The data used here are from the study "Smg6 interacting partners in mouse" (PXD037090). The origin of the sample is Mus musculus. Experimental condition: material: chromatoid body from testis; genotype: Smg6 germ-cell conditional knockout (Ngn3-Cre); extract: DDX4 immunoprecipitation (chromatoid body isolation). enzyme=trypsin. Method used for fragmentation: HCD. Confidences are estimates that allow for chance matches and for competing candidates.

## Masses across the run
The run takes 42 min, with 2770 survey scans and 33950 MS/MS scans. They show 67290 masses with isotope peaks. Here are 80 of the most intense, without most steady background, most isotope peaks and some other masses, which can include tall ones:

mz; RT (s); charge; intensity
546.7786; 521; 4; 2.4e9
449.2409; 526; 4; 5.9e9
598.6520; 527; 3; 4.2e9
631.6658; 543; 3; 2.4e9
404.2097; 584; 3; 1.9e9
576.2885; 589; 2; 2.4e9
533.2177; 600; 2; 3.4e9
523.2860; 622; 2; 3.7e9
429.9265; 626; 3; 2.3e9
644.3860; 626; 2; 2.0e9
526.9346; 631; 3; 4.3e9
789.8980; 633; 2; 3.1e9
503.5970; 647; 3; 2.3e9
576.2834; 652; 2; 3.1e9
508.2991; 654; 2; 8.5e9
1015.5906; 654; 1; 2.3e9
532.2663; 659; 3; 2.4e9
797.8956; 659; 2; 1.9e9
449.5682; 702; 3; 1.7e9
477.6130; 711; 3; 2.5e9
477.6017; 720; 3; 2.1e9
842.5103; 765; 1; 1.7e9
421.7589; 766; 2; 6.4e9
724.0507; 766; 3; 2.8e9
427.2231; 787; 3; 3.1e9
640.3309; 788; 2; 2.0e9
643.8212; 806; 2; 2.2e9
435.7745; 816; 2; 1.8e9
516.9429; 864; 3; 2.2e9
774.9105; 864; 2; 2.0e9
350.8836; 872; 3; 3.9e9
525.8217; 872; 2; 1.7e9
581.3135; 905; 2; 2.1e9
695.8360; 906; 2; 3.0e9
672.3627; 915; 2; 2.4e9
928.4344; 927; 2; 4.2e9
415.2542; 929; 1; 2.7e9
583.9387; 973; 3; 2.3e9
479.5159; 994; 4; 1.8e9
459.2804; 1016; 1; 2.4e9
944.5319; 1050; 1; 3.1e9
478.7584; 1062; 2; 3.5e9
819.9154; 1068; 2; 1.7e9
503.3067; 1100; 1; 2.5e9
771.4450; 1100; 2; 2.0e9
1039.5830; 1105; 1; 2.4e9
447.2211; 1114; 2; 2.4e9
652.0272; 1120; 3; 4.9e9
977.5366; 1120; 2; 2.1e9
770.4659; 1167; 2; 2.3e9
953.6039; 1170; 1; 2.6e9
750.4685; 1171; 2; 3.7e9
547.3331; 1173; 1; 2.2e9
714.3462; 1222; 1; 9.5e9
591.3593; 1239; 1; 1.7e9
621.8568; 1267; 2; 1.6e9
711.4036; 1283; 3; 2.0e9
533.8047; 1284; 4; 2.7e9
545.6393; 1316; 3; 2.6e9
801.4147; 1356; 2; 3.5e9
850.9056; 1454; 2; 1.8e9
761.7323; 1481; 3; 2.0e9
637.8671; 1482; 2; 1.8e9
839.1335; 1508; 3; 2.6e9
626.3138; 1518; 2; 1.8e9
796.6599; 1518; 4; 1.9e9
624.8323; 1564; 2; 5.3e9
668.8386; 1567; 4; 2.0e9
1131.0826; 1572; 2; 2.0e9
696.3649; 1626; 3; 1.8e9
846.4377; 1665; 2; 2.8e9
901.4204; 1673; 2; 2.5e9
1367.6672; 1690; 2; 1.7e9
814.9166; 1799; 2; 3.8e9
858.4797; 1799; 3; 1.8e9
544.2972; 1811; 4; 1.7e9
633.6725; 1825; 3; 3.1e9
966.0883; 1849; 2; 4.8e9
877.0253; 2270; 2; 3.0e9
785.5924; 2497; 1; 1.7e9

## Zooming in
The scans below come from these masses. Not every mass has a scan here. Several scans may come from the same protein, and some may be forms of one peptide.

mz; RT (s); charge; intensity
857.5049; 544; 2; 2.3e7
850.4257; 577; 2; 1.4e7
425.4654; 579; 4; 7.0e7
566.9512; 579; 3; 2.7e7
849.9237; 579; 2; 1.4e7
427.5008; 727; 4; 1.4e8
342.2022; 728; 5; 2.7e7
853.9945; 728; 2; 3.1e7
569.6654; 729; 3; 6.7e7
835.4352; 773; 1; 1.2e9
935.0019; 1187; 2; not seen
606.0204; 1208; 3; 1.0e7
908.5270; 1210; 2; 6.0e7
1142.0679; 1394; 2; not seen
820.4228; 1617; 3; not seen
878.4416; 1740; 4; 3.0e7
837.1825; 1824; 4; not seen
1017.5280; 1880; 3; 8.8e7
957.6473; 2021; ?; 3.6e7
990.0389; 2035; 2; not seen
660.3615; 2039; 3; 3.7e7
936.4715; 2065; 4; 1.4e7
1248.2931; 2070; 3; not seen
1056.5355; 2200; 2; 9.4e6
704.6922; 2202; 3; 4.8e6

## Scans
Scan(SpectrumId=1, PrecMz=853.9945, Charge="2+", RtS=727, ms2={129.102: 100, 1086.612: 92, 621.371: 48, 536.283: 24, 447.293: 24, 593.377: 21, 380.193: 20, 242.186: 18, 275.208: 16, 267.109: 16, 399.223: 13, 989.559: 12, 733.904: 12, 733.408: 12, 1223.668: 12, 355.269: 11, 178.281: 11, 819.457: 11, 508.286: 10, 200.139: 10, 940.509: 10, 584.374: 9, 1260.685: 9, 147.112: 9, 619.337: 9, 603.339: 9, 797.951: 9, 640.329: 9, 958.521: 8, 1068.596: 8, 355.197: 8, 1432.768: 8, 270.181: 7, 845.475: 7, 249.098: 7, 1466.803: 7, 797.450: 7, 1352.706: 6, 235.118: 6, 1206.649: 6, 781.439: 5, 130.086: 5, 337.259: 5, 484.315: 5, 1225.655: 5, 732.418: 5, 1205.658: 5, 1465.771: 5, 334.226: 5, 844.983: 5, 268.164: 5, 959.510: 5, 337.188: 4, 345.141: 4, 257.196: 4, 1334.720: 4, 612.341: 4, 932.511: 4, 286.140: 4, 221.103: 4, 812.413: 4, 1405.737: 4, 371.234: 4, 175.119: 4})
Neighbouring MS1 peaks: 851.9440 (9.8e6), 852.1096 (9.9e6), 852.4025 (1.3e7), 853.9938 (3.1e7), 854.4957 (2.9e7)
Leading candidate: IKIEHPGLSIGDTAKK
Match probability: 0.99
Source protein: High mobility group protein B2 (Hmgb2, P30681)
Fragment matches:
147.112 → y1 +K
275.208 → y2 +K
447.293 → y4 +TA
619.337 → y6 +GD
732.418 → y7 +I
819.457 → y8 +S
989.559 → y10 +GL
1086.612 → y11 +P
1223.668 → y12 +H
612.341 → y12^2
1352.706 → y13 +E
733.408 → y14^2 +I
797.450 → y15^2 +K
242.186 → b2 +IK
355.269 → b3 +I
484.315 → b4 +E
621.371 → b5 +H
1260.685 → b12
1432.768 → b14 +TA
129.102 → y1-H2O
130.086 → y1-NH3
257.196 → y2-H2O
1068.596 → y11-H2O
1205.658 → y12-H2O
1206.649 → y12-NH3
603.339 → y12-H2O^2
1334.720 → y13-H2O
337.259 → b3-H2O
958.521 → b9-NH3
593.377 → a5
844.983 → prec-H2O^2
845.475 → prec-NH3^2
200.139 → internal-AK
235.118 → internal-HP
249.098 → internal-EH-H2O
267.109 → internal-EH
268.164 → internal-PGL
286.140 → internal-IGD
345.141 → internal-GDTA
355.197 → internal-PGLS
380.193 → internal-IEH
508.286 → internal-KIEH
733.904 → y14^2 M+1
797.951 → y15^2 M+1

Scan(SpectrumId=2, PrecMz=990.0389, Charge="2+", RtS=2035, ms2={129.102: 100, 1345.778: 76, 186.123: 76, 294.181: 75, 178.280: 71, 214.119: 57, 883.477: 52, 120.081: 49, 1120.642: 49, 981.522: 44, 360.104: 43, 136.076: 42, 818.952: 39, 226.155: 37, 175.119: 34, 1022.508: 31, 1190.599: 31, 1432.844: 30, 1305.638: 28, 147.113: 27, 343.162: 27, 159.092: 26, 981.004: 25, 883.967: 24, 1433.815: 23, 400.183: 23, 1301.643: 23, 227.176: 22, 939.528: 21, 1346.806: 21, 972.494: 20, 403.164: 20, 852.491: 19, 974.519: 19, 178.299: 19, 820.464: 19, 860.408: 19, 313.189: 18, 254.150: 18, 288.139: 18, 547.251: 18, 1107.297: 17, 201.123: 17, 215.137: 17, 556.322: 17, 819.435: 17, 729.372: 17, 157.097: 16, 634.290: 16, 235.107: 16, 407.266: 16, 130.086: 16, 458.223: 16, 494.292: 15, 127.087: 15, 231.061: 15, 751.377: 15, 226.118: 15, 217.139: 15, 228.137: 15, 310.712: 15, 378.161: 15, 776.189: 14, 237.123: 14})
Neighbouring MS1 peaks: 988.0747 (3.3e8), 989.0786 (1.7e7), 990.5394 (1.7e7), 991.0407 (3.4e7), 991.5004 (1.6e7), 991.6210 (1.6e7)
Leading candidate: NVEGFSPKPMTLLASLFK
Match probability: 0.99
Source protein: CCA tRNA nucleotidyltransferase 1, mitochondrial (Trnt1, Q8K1J6)
Fragment matches:
147.113 → y1 +K
294.181 → y2 +F
407.266 → y3 +L
494.292 → y4 +S
1120.642 → y10
1345.778 → y12 +PK
818.952 → y15^2 +GFS
883.477 → y16^2 +E
214.119 → b2 +NV
343.162 → b3 +E
400.183 → b4 +G
547.251 → b5 +F
634.290 → b6 +S
1301.643 → b12
129.102 → y1-H2O
130.086 → y1-NH3
186.123 → a2
981.522 → prec-NH3^2
201.123 → internal-SL
215.137 → internal-TL
226.155 → internal-PK
227.176 → internal-LL
235.107 → internal-FS
313.189 → internal-SPK
120.081 → Imm-F

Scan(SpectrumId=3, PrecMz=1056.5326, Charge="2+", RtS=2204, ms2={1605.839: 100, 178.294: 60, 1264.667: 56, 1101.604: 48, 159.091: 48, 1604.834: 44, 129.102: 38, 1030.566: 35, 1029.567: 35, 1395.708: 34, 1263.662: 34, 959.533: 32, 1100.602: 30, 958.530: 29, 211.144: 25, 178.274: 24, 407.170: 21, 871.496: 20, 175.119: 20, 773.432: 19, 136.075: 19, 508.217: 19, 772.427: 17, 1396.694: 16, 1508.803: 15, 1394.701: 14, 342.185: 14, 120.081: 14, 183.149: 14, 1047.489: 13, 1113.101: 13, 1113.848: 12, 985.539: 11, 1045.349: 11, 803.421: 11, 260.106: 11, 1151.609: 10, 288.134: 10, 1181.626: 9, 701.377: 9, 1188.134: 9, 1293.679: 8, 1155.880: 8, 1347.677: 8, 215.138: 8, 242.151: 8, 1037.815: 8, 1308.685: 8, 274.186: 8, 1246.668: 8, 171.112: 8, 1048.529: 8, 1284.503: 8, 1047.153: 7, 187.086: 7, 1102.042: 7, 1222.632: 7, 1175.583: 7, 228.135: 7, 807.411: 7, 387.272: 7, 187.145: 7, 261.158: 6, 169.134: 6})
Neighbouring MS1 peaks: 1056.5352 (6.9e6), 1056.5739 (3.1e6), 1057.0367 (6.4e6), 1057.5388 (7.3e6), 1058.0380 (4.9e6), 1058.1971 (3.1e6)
Leading candidate: YGWTPLMYAASVANAELVR
Match probability: 0.99
Source protein: Ankyrin repeat, SAM and basic leucine zipper domain-containing protein 1 (Asz1, Q8VD46)
Fragment matches:
175.119 → y1 +R
274.186 → y2 +V
387.272 → y3 +L
772.427 → y7
871.496 → y8 +V
958.530 → y9 +S
1029.567 → y10 +A
1100.602 → y11 +A
1263.662 → y12 +Y
1394.701 → y13 +M
1604.834 → y15 +PL
407.170 → b3 +YGW
508.217 → b4 +T
342.185 → internal-PLM
136.075 → Imm-Y
159.091 → Imm-W
959.533 → y9 M+1
1030.566 → y10 M+1

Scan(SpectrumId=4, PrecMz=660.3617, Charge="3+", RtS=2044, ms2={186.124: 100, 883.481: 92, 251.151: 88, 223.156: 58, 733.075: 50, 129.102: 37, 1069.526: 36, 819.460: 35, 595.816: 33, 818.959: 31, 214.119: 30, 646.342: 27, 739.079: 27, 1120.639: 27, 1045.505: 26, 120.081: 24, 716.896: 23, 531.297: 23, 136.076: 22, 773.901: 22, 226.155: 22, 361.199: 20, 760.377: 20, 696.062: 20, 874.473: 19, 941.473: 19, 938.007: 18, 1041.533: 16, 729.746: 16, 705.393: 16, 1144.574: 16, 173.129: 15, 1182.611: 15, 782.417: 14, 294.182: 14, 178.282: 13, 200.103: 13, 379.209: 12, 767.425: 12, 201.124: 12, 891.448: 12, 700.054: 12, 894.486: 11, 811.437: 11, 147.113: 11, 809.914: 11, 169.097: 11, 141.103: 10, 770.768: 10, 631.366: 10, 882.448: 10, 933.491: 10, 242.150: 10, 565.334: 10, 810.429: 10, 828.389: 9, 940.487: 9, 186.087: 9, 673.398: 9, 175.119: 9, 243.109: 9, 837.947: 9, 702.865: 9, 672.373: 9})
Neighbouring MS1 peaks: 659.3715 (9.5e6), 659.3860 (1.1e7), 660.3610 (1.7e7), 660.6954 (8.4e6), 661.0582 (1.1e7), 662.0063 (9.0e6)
The same neutral mass as scan 2, at another charge and at about the same time. Shared peaks include that scan's b2, y1, y2, y10, y15^2 and y16^2.
Leading candidate: NVEGFSPKPMTLLASLFK
Match probability: 0.90
Source protein: CCA tRNA nucleotidyltransferase 1, mitochondrial (Trnt1, Q8K1J6)
Fragment matches:
147.113 → y1 +K
294.182 → y2 +F
565.334 → y5 +ASL
1120.639 → y10
673.398 → y12^2 +PK
818.959 → y15^2 +GFS
883.481 → y16^2 +E
214.119 → b2 +NV
129.102 → y1-H2O
874.473 → y16-H2O^2
186.124 → a2
120.081 → Imm-F
819.460 → y15^2 M+1

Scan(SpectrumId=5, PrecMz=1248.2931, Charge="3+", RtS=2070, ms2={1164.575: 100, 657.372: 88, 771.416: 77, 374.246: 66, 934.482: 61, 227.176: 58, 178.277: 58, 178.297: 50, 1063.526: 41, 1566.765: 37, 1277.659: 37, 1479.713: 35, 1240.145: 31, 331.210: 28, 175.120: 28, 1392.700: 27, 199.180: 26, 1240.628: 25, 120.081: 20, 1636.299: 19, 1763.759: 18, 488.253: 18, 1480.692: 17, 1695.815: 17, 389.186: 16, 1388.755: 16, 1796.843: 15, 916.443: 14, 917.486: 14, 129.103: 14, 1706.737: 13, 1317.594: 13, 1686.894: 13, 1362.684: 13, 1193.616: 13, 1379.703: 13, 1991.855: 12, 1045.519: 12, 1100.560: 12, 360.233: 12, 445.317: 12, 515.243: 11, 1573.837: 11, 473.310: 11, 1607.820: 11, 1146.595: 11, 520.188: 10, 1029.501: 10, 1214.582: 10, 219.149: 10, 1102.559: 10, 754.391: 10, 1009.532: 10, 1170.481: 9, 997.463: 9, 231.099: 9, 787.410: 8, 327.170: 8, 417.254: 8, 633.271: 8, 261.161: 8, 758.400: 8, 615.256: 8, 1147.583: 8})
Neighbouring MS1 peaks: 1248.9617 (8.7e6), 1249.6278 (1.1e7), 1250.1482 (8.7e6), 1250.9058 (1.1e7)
Leading candidate: ILFVGPC[Carbamidomethyl]ESGKTVLANFLTESSDITEYNPTQGVR
Match probability: 0.99
Source protein: Intraflagellar transport protein 22 homolog (Ift22, Q9DAI2)
Fragment matches:
175.120 → y1 +R
331.210 → y3 +GV
657.372 → y6 +PTQ
771.416 → y7 +N
934.482 → y8 +Y
1063.526 → y9 +E
1164.575 → y10 +T
1277.659 → y11 +I
1392.700 → y12 +D
1479.713 → y13 +S
1566.765 → y14 +S
1695.815 → y15 +E
1796.843 → y16 +T
227.176 → b2 +IL
374.246 → b3 +F
473.310 → b4 +V
787.410 → b7 +GPC[Carbamidomethyl]
1388.755 → b13
1686.894 → b16 +LAN
917.486 → b17^2 +F
754.391 → y7-NH3
1045.519 → y9-H2O
199.180 → a2
445.317 → a4
231.099 → internal-TE
261.161 → internal-LF
327.170 → internal-PTQ
360.233 → internal-LFV
417.254 → internal-LFVG
120.081 → Imm-F

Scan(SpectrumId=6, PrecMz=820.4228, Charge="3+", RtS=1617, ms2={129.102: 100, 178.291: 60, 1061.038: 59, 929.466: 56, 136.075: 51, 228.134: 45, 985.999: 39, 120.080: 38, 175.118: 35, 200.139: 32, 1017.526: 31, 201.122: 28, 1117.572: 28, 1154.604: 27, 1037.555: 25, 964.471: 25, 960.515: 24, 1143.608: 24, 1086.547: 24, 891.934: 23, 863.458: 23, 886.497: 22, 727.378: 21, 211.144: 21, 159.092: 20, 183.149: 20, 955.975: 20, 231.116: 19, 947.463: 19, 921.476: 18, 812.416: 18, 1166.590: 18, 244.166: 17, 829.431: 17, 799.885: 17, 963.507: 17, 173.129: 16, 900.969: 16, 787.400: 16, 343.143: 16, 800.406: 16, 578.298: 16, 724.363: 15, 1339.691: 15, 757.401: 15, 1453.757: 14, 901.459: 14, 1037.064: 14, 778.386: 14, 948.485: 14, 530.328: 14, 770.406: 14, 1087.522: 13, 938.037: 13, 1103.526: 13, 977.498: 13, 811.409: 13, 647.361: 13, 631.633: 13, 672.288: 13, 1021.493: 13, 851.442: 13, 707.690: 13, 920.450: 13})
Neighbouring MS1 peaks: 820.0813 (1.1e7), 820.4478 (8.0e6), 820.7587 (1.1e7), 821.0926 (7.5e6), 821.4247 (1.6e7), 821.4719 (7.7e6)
Leading candidate: KC[Carbamidomethyl]TVIGGSGFLGQHMVEQLLER
Match probability: 0.90
Source protein: Sterol-4-alpha-carboxylate 3-dehydrogenase, decarboxylating (Nsdhl, Q9R1J0)
Fragment matches:
175.118 → y1 +R
530.328 → y4 +LLE
886.497 → y7 +VEQ
1017.526 → y8 +M
1154.604 → y9 +H
1339.691 → y11 +GQ
800.406 → y13^2 +FL
900.969 → y16^2 +GSG
929.466 → y17^2 +G
985.999 → y18^2 +I
770.406 → y6-NH3
920.450 → y17-H2O^2
977.498 → y18-NH3^2
778.386 → b15-H2O^2
228.134 → internal-IGG
120.080 → Imm-F

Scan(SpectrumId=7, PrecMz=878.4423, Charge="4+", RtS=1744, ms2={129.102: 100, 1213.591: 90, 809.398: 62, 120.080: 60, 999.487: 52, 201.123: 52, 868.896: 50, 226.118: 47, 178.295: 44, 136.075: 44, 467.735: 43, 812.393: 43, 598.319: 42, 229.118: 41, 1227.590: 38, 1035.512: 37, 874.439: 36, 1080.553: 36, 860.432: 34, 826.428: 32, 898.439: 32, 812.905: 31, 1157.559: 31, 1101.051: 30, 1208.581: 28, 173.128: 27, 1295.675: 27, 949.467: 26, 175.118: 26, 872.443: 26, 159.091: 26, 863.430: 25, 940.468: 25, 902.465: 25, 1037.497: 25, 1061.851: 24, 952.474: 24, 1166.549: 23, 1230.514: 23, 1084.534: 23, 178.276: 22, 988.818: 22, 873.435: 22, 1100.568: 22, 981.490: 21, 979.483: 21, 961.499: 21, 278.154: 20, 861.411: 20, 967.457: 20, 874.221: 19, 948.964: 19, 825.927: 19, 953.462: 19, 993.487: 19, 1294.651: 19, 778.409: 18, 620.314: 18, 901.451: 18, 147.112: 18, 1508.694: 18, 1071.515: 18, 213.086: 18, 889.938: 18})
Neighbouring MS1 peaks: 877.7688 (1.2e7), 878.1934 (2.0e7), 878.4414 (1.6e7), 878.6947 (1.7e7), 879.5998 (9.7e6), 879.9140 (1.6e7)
Leading candidate: DLLNGVKPQDVDFATTATPTQMKEMFQSAGIR as its M+1 isotope
Match probability: 0.90
Source protein: CCA tRNA nucleotidyltransferase 1, mitochondrial (Trnt1, Q8K1J6)
Fragment matches:
175.118 → y1 +R
778.409 → y7
812.393 → y14^2
898.439 → y16^2 +AT
948.964 → y17^2 +T
999.487 → y18^2 +T
229.118 → b2 +DL
1080.553 → b10
1294.651 → b12 +VD
889.938 → y16-NH3^2
1157.559 → y21-NH3^2
1227.590 → b23-H2O^2
201.123 → a2
120.080 → Imm-F
949.467 → y17^2 M+1

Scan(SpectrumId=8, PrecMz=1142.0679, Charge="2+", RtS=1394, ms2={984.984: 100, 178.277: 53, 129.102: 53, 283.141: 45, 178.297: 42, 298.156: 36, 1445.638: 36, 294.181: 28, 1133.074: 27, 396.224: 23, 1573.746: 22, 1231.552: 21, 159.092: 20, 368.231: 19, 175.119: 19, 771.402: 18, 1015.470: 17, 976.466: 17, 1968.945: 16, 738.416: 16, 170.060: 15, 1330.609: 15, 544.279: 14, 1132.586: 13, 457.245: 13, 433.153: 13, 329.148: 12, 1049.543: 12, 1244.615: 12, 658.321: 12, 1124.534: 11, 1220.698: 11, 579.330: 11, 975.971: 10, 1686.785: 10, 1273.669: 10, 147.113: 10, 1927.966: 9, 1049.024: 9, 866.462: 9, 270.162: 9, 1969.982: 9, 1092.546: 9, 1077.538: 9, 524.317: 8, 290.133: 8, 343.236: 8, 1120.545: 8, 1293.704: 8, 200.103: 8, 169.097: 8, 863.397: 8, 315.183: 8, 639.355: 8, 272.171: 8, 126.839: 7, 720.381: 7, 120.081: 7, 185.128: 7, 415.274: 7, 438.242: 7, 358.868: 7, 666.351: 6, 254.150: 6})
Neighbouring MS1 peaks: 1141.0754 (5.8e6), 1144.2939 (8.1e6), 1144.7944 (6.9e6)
Leading candidate: WKPANLKDVTDEDLNSYFK
Match probability: 0.99
Source protein: 3-hydroxyisobutyryl-CoA hydrolase, mitochondrial (Hibch, Q8QZS1)
Fragment matches:
147.113 → y1 +K
294.181 → y2 +F
457.245 → y3 +Y
544.279 → y4 +S
658.321 → y5 +N
771.402 → y6 +L
1015.470 → y8 +ED
1231.552 → y10 +TD
1330.609 → y11 +V
1445.638 → y12 +D
1573.746 → y13 +K
1968.945 → y17
984.984 → y17^2
1049.024 → y18^2 +K
315.183 → b2 +WK
129.102 → y1-H2O
975.971 → y17-H2O^2
976.466 → y17-NH3^2
298.156 → b2-NH3
1133.074 → prec-H2O^2
169.097 → internal-PA
283.141 → internal-PAN
396.224 → internal-PANL
524.317 → internal-PANLK
120.081 → Imm-F
159.092 → Imm-W

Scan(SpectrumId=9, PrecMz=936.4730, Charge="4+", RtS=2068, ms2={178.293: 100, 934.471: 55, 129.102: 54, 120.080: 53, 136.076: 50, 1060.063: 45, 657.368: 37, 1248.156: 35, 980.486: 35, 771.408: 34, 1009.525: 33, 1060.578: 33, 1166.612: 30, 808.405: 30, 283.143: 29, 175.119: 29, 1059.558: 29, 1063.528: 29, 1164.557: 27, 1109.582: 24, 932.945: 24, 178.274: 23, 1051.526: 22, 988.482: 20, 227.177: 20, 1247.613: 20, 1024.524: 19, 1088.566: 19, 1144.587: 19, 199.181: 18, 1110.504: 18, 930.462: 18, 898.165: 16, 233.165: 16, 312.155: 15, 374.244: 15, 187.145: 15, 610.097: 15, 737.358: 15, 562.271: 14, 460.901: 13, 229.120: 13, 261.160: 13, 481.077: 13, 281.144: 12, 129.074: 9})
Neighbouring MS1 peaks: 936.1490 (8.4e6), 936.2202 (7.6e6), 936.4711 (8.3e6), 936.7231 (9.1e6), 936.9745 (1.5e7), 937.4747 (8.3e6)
Same neutral mass as scan 5, in a different charge state and at about the same time. Recurring here: that scan's b2, b3, y1, y6, y7, y8, y9 and y10.
Leading candidate: ILFVGPC[Carbamidomethyl]ESGKTVLANFLTESSDITEYNPTQGVR
Match probability: 0.60
Source protein: Intraflagellar transport protein 22 homolog (Ift22, Q9DAI2), if the peptide is right
Fragment matches:
175.119 → y1 +R
657.368 → y6
771.408 → y7 +N
934.471 → y8 +Y
1063.528 → y9 +E
1164.557 → y10 +T
227.177 → b2 +IL
374.244 → b3 +F
199.181 → a2
120.080 → Imm-F
136.076 → Imm-Y

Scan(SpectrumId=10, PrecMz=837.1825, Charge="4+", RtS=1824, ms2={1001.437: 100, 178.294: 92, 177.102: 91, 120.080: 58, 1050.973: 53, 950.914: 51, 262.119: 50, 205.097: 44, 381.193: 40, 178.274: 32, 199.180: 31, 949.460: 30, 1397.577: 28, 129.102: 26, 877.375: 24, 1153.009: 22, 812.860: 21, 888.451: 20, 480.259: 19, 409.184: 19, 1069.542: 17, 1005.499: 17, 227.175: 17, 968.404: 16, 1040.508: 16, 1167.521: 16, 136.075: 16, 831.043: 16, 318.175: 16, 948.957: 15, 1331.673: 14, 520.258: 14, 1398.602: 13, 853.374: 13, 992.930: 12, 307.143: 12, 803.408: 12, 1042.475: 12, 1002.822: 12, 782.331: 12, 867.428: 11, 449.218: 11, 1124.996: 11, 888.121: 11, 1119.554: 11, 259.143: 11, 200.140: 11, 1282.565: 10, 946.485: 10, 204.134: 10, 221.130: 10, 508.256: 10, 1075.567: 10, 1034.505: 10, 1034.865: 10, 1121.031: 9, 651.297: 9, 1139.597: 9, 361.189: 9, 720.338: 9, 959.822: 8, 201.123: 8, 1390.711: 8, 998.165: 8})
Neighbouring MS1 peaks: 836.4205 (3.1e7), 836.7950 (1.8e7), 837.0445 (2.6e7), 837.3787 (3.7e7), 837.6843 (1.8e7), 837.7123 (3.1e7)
Leading candidate: LIENVDPEKAVQLYQQTANVFENEERLR
Match probability: 0.90
Source protein: Gamma-soluble NSF attachment protein (Napg, Q9CWZ7)
Fragment matches:
803.408 → y13^2
867.428 → y14^2 +Q
948.957 → y15^2 +Y
1005.499 → y16^2 +L
1069.542 → y17^2 +Q
1331.673 → y22^2
888.121 → y22^3
1040.508 → y26^3
227.175 → b2 +LI
199.180 → a2
120.080 → Imm-F
136.075 → Imm-Y
888.451 → y22^3 M+1
949.460 → y15^2 M+1

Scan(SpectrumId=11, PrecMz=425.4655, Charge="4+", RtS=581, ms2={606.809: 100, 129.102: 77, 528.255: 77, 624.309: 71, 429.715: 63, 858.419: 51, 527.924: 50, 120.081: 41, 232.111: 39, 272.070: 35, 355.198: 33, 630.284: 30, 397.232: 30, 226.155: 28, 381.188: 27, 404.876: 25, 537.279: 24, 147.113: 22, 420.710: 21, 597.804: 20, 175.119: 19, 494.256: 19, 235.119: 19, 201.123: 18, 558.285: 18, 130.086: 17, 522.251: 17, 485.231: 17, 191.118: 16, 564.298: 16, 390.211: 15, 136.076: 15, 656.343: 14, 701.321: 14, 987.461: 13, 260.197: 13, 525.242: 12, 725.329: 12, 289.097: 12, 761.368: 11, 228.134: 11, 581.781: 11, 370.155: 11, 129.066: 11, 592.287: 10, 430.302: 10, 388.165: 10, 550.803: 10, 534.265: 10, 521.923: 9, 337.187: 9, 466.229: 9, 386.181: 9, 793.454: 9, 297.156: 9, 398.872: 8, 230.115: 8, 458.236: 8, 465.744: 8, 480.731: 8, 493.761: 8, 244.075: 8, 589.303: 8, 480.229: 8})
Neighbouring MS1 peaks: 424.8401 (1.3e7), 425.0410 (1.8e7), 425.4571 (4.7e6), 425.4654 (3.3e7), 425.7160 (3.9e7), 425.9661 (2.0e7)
Leading candidate: VQC[Carbamidomethyl]VPKEPHSFQSR
Match probability: 0.99
Source protein: MYG1 exonuclease (Myg1, Q9JK81)
Fragment matches:
175.119 → y1 +R
390.211 → y3 +QS
537.279 → y4 +F
624.309 → y5 +S
761.368 → y6 +H
381.188 → y6^2
858.419 → y7 +P
429.715 → y7^2
987.461 → y8 +E
558.285 → y9^2 +K
606.809 → y10^2 +P
404.876 → y10^3
656.343 → y11^2 +V
228.134 → b2 +VQ
388.165 → b3 +C[Carbamidomethyl]
420.710 → y7-H2O^2
485.231 → y8-H2O^2
597.804 → y10-H2O^2
370.155 → b3-H2O
226.155 → internal-PK
235.119 → internal-PH
289.097 → internal-QC[Carbamidomethyl]
337.187 → internal-PKE-H2O
355.198 → internal-PKE
120.081 → Imm-F

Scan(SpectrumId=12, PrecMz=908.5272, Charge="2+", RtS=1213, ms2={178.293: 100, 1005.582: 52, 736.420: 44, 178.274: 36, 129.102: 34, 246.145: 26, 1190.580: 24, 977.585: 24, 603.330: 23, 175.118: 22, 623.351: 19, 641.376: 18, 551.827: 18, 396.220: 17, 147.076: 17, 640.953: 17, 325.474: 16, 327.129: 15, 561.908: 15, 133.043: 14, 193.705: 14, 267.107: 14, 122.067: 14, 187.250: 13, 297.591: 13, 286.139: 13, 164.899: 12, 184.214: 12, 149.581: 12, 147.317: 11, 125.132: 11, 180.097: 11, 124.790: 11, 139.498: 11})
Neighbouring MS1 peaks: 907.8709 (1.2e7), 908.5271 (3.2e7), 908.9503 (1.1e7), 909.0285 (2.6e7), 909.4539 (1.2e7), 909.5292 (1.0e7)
Leading candidate: ATLAQRPAPVPLANAVVQ
Match probability: 0.85
Source protein: MYG1 exonuclease (Myg1, Q9JK81)
Fragment matches:
147.076 → y1 +Q
246.145 → y2 +V
641.376 → b6
1005.582 → b10
551.827 → b11^2 +P
736.420 → b15^2
977.585 → a10

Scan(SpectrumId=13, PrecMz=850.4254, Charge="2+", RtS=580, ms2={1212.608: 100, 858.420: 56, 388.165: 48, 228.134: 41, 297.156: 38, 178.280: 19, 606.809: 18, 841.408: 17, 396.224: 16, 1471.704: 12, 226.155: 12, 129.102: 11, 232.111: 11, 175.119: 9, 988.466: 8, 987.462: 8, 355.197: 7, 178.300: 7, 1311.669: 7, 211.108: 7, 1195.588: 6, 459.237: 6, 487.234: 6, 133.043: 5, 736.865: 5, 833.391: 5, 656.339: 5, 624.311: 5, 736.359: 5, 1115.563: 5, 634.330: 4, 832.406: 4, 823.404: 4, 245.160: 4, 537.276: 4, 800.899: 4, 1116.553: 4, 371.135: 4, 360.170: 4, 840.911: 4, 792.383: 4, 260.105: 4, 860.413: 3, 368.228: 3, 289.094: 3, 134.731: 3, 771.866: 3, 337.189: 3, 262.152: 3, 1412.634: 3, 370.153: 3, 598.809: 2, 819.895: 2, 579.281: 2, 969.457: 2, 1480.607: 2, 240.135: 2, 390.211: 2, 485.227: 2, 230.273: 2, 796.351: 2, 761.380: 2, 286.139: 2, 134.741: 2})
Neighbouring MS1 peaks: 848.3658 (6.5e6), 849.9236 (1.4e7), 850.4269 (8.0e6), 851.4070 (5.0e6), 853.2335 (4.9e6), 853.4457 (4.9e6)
Leading candidate: VQC[Carbamidomethyl]VPKEPHSFQSR as its M+1 isotope
Match probability: 0.99
Source protein: MYG1 exonuclease (Myg1, Q9JK81)
Fragment matches:
175.119 → y1 +R
262.152 → y2 +S
390.211 → y3 +Q
537.276 → y4 +F
624.311 → y5 +S
761.380 → y6 +H
858.420 → y7 +P
987.462 → y8 +E
1115.563 → y9 +K
1212.608 → y10 +P
606.809 → y10^2
1311.669 → y11 +V
656.339 → y11^2
1471.704 → y12 +C[Carbamidomethyl]
736.359 → y12^2
228.134 → b2 +VQ
388.165 → b3 +C[Carbamidomethyl]
487.234 → b4 +V
969.457 → y8-H2O
485.227 → y8-H2O^2
1195.588 → y10-NH3
211.108 → b2-NH3
370.153 → b3-H2O
371.135 → b3-NH3
823.404 → b7-H2O
360.170 → a3
459.237 → a4
840.911 → prec-H2O^2
226.155 → internal-PK
232.111 → internal-C[Carbamidomethyl]V-CO
260.105 → internal-C[Carbamidomethyl]V
289.094 → internal-QC[Carbamidomethyl]
337.189 → internal-PKE-H2O
355.197 → internal-PKE
133.043 → Imm-C(cam)
736.865 → y12^2 M+1
841.408 → prec-H2O^2 M+1
988.466 → y8 M+1

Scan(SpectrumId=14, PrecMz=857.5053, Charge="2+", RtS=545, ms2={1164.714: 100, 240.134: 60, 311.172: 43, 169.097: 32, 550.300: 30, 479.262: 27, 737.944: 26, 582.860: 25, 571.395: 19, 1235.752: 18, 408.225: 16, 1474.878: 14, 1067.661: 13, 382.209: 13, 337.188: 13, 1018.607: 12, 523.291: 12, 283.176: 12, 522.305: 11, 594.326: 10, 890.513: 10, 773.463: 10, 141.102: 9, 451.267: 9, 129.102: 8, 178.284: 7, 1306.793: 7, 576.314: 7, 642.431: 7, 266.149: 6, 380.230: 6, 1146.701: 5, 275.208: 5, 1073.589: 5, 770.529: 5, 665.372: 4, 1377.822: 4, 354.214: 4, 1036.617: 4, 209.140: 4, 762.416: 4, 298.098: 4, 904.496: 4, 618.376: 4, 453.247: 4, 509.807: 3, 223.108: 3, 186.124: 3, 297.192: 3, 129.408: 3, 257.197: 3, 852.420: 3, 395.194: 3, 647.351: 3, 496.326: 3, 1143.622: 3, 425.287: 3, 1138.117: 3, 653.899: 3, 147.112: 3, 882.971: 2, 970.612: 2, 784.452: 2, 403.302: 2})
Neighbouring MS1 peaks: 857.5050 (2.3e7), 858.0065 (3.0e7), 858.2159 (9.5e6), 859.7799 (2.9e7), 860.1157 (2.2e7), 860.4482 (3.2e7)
Leading candidate: unassigned

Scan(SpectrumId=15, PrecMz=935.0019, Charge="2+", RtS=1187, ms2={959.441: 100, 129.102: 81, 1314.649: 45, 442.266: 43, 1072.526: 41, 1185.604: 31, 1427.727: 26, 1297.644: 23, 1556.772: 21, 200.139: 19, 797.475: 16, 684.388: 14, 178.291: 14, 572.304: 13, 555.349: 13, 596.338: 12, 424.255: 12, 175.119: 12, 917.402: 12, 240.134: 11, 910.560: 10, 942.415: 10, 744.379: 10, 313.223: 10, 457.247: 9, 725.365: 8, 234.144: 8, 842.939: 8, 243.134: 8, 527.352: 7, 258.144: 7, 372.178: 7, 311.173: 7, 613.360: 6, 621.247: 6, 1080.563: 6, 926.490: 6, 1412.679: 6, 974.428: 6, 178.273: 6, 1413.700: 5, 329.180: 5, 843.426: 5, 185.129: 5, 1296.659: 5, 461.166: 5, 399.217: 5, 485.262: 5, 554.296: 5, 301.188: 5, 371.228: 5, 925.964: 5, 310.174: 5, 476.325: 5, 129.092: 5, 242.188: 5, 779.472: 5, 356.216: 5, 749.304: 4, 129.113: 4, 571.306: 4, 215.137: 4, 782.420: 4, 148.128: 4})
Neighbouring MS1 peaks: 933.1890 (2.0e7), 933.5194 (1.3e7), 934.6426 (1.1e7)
Leading candidate: IAKEIEIIPLQRDDES
Match probability: 0.99
Source protein: Inositol monophosphatase 1 (Impa1, O55023)
Fragment matches:
621.247 → y5
749.304 → y6 +Q
959.441 → y8 +PL
1072.526 → y9 +I
1185.604 → y10 +I
1314.649 → y11 +E
1427.727 → y12 +I
1556.772 → y13 +E
842.939 → y14^2 +K
185.129 → b2 +IA
313.223 → b3 +K
442.266 → b4 +E
555.349 → b5 +I
684.388 → b6 +E
797.475 → b7 +I
910.560 → b8 +I
942.415 → y8-NH3
424.255 → b4-H2O
779.472 → b7-H2O
527.352 → a5
926.490 → prec-NH3^2
200.139 → internal-AK
215.137 → internal-EI-CO
240.134 → internal-KE-H2O
243.134 → internal-EI
258.144 → internal-KE
311.173 → internal-AKE-H2O
329.180 → internal-AKE
356.216 → internal-IEI
371.228 → internal-KEI
372.178 → internal-EIE
485.262 → internal-EIEI
129.113 → Imm-R

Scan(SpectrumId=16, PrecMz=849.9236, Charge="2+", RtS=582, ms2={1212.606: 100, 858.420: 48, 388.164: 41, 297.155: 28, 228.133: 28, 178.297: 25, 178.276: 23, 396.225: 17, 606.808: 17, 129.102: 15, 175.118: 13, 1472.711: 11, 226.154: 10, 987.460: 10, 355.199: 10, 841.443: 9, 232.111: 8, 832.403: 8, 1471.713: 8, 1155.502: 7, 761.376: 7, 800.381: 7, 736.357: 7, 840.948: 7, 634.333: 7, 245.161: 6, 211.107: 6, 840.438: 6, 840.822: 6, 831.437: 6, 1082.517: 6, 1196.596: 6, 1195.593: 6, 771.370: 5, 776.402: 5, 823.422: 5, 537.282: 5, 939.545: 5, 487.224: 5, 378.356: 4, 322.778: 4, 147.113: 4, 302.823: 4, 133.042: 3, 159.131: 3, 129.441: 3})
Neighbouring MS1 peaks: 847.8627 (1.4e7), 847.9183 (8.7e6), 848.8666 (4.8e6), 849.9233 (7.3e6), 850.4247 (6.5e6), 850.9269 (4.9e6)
Same neutral mass as scan 11, in a different charge state and at about the same time. Shared peaks include scan 11's b2, b3, y1, y4, y6, y7, y8 and y10^2.
Leading candidate: VQC[Carbamidomethyl]VPKEPHSFQSR
Match probability: 0.99
Source protein: MYG1 exonuclease (Myg1, Q9JK81)
Fragment matches:
175.118 → y1 +R
537.282 → y4 +FQS
761.376 → y6 +HS
858.420 → y7 +P
987.460 → y8 +E
1212.606 → y10 +PK
606.808 → y10^2
1471.713 → y12 +C[Carbamidomethyl]V
736.357 → y12^2
800.381 → y13^2 +Q
228.133 → b2 +VQ
388.164 → b3 +C[Carbamidomethyl]
1195.593 → y10-NH3
211.107 → b2-NH3
226.154 → internal-PK
355.199 → internal-PKE
133.042 → Imm-C(cam)
1196.596 → y10-NH3 M+1
1472.711 → y12 M+1

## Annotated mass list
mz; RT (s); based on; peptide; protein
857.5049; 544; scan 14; not assigned; -
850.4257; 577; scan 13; VQC[Carbamidomethyl]VPKEPHSFQSR as its M+1 isotope; Myg1
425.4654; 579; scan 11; VQC[Carbamidomethyl]VPKEPHSFQSR; Myg1
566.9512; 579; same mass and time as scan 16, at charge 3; VQC[Carbamidomethyl]VPKEPHSFQSR; Myg1
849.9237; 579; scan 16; VQC[Carbamidomethyl]VPKEPHSFQSR; Myg1
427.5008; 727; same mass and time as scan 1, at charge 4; IKIEHPGLSIGDTAKK; Hmgb2
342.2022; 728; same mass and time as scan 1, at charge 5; IKIEHPGLSIGDTAKK; Hmgb2
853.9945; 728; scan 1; IKIEHPGLSIGDTAKK; Hmgb2
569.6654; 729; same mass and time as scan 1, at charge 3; IKIEHPGLSIGDTAKK; Hmgb2
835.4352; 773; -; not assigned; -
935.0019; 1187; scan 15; IAKEIEIIPLQRDDES; Impa1
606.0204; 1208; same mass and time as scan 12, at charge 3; ATLAQRPAPVPLANAVVQ; Myg1
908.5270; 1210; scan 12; ATLAQRPAPVPLANAVVQ; Myg1
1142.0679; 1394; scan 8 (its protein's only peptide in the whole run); WKPANLKDVTDEDLNSYFK; Hibch (rests on one peptide)
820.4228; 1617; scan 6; KC[Carbamidomethyl]TVIGGSGFLGQHMVEQLLER; Nsdhl
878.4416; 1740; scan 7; DLLNGVKPQDVDFATTATPTQMKEMFQSAGIR as its M+1 isotope; Trnt1
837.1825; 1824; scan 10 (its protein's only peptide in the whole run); LIENVDPEKAVQLYQQTANVFENEERLR; Napg (rests on one peptide)
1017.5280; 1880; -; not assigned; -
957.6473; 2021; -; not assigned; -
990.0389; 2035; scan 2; NVEGFSPKPMTLLASLFK; Trnt1
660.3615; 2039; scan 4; NVEGFSPKPMTLLASLFK; Trnt1
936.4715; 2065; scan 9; ILFVGPC[Carbamidomethyl]ESGKTVLANFLTESSDITEYNPTQGVR (uncertain); Ift22, if the peptide is right
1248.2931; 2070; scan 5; ILFVGPC[Carbamidomethyl]ESGKTVLANFLTESSDITEYNPTQGVR; Ift22
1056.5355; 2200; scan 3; YGWTPLMYAASVANAELVR; Asz1
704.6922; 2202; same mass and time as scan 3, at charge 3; YGWTPLMYAASVANAELVR; Asz1

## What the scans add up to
- Scans 2, 4 and 7: 2 peptides of CCA tRNA nucleotidyltransferase 1, mitochondrial (Trnt1, Q8K1J6). These scans cover residues 68-99 and 284-301 of its 434 residues.
- Scans 11, 12, 13 and 16: 2 peptides of MYG1 exonuclease (Myg1, Q9JK81). These scans cover residues 302-315 and 363-380 of its 380 residues.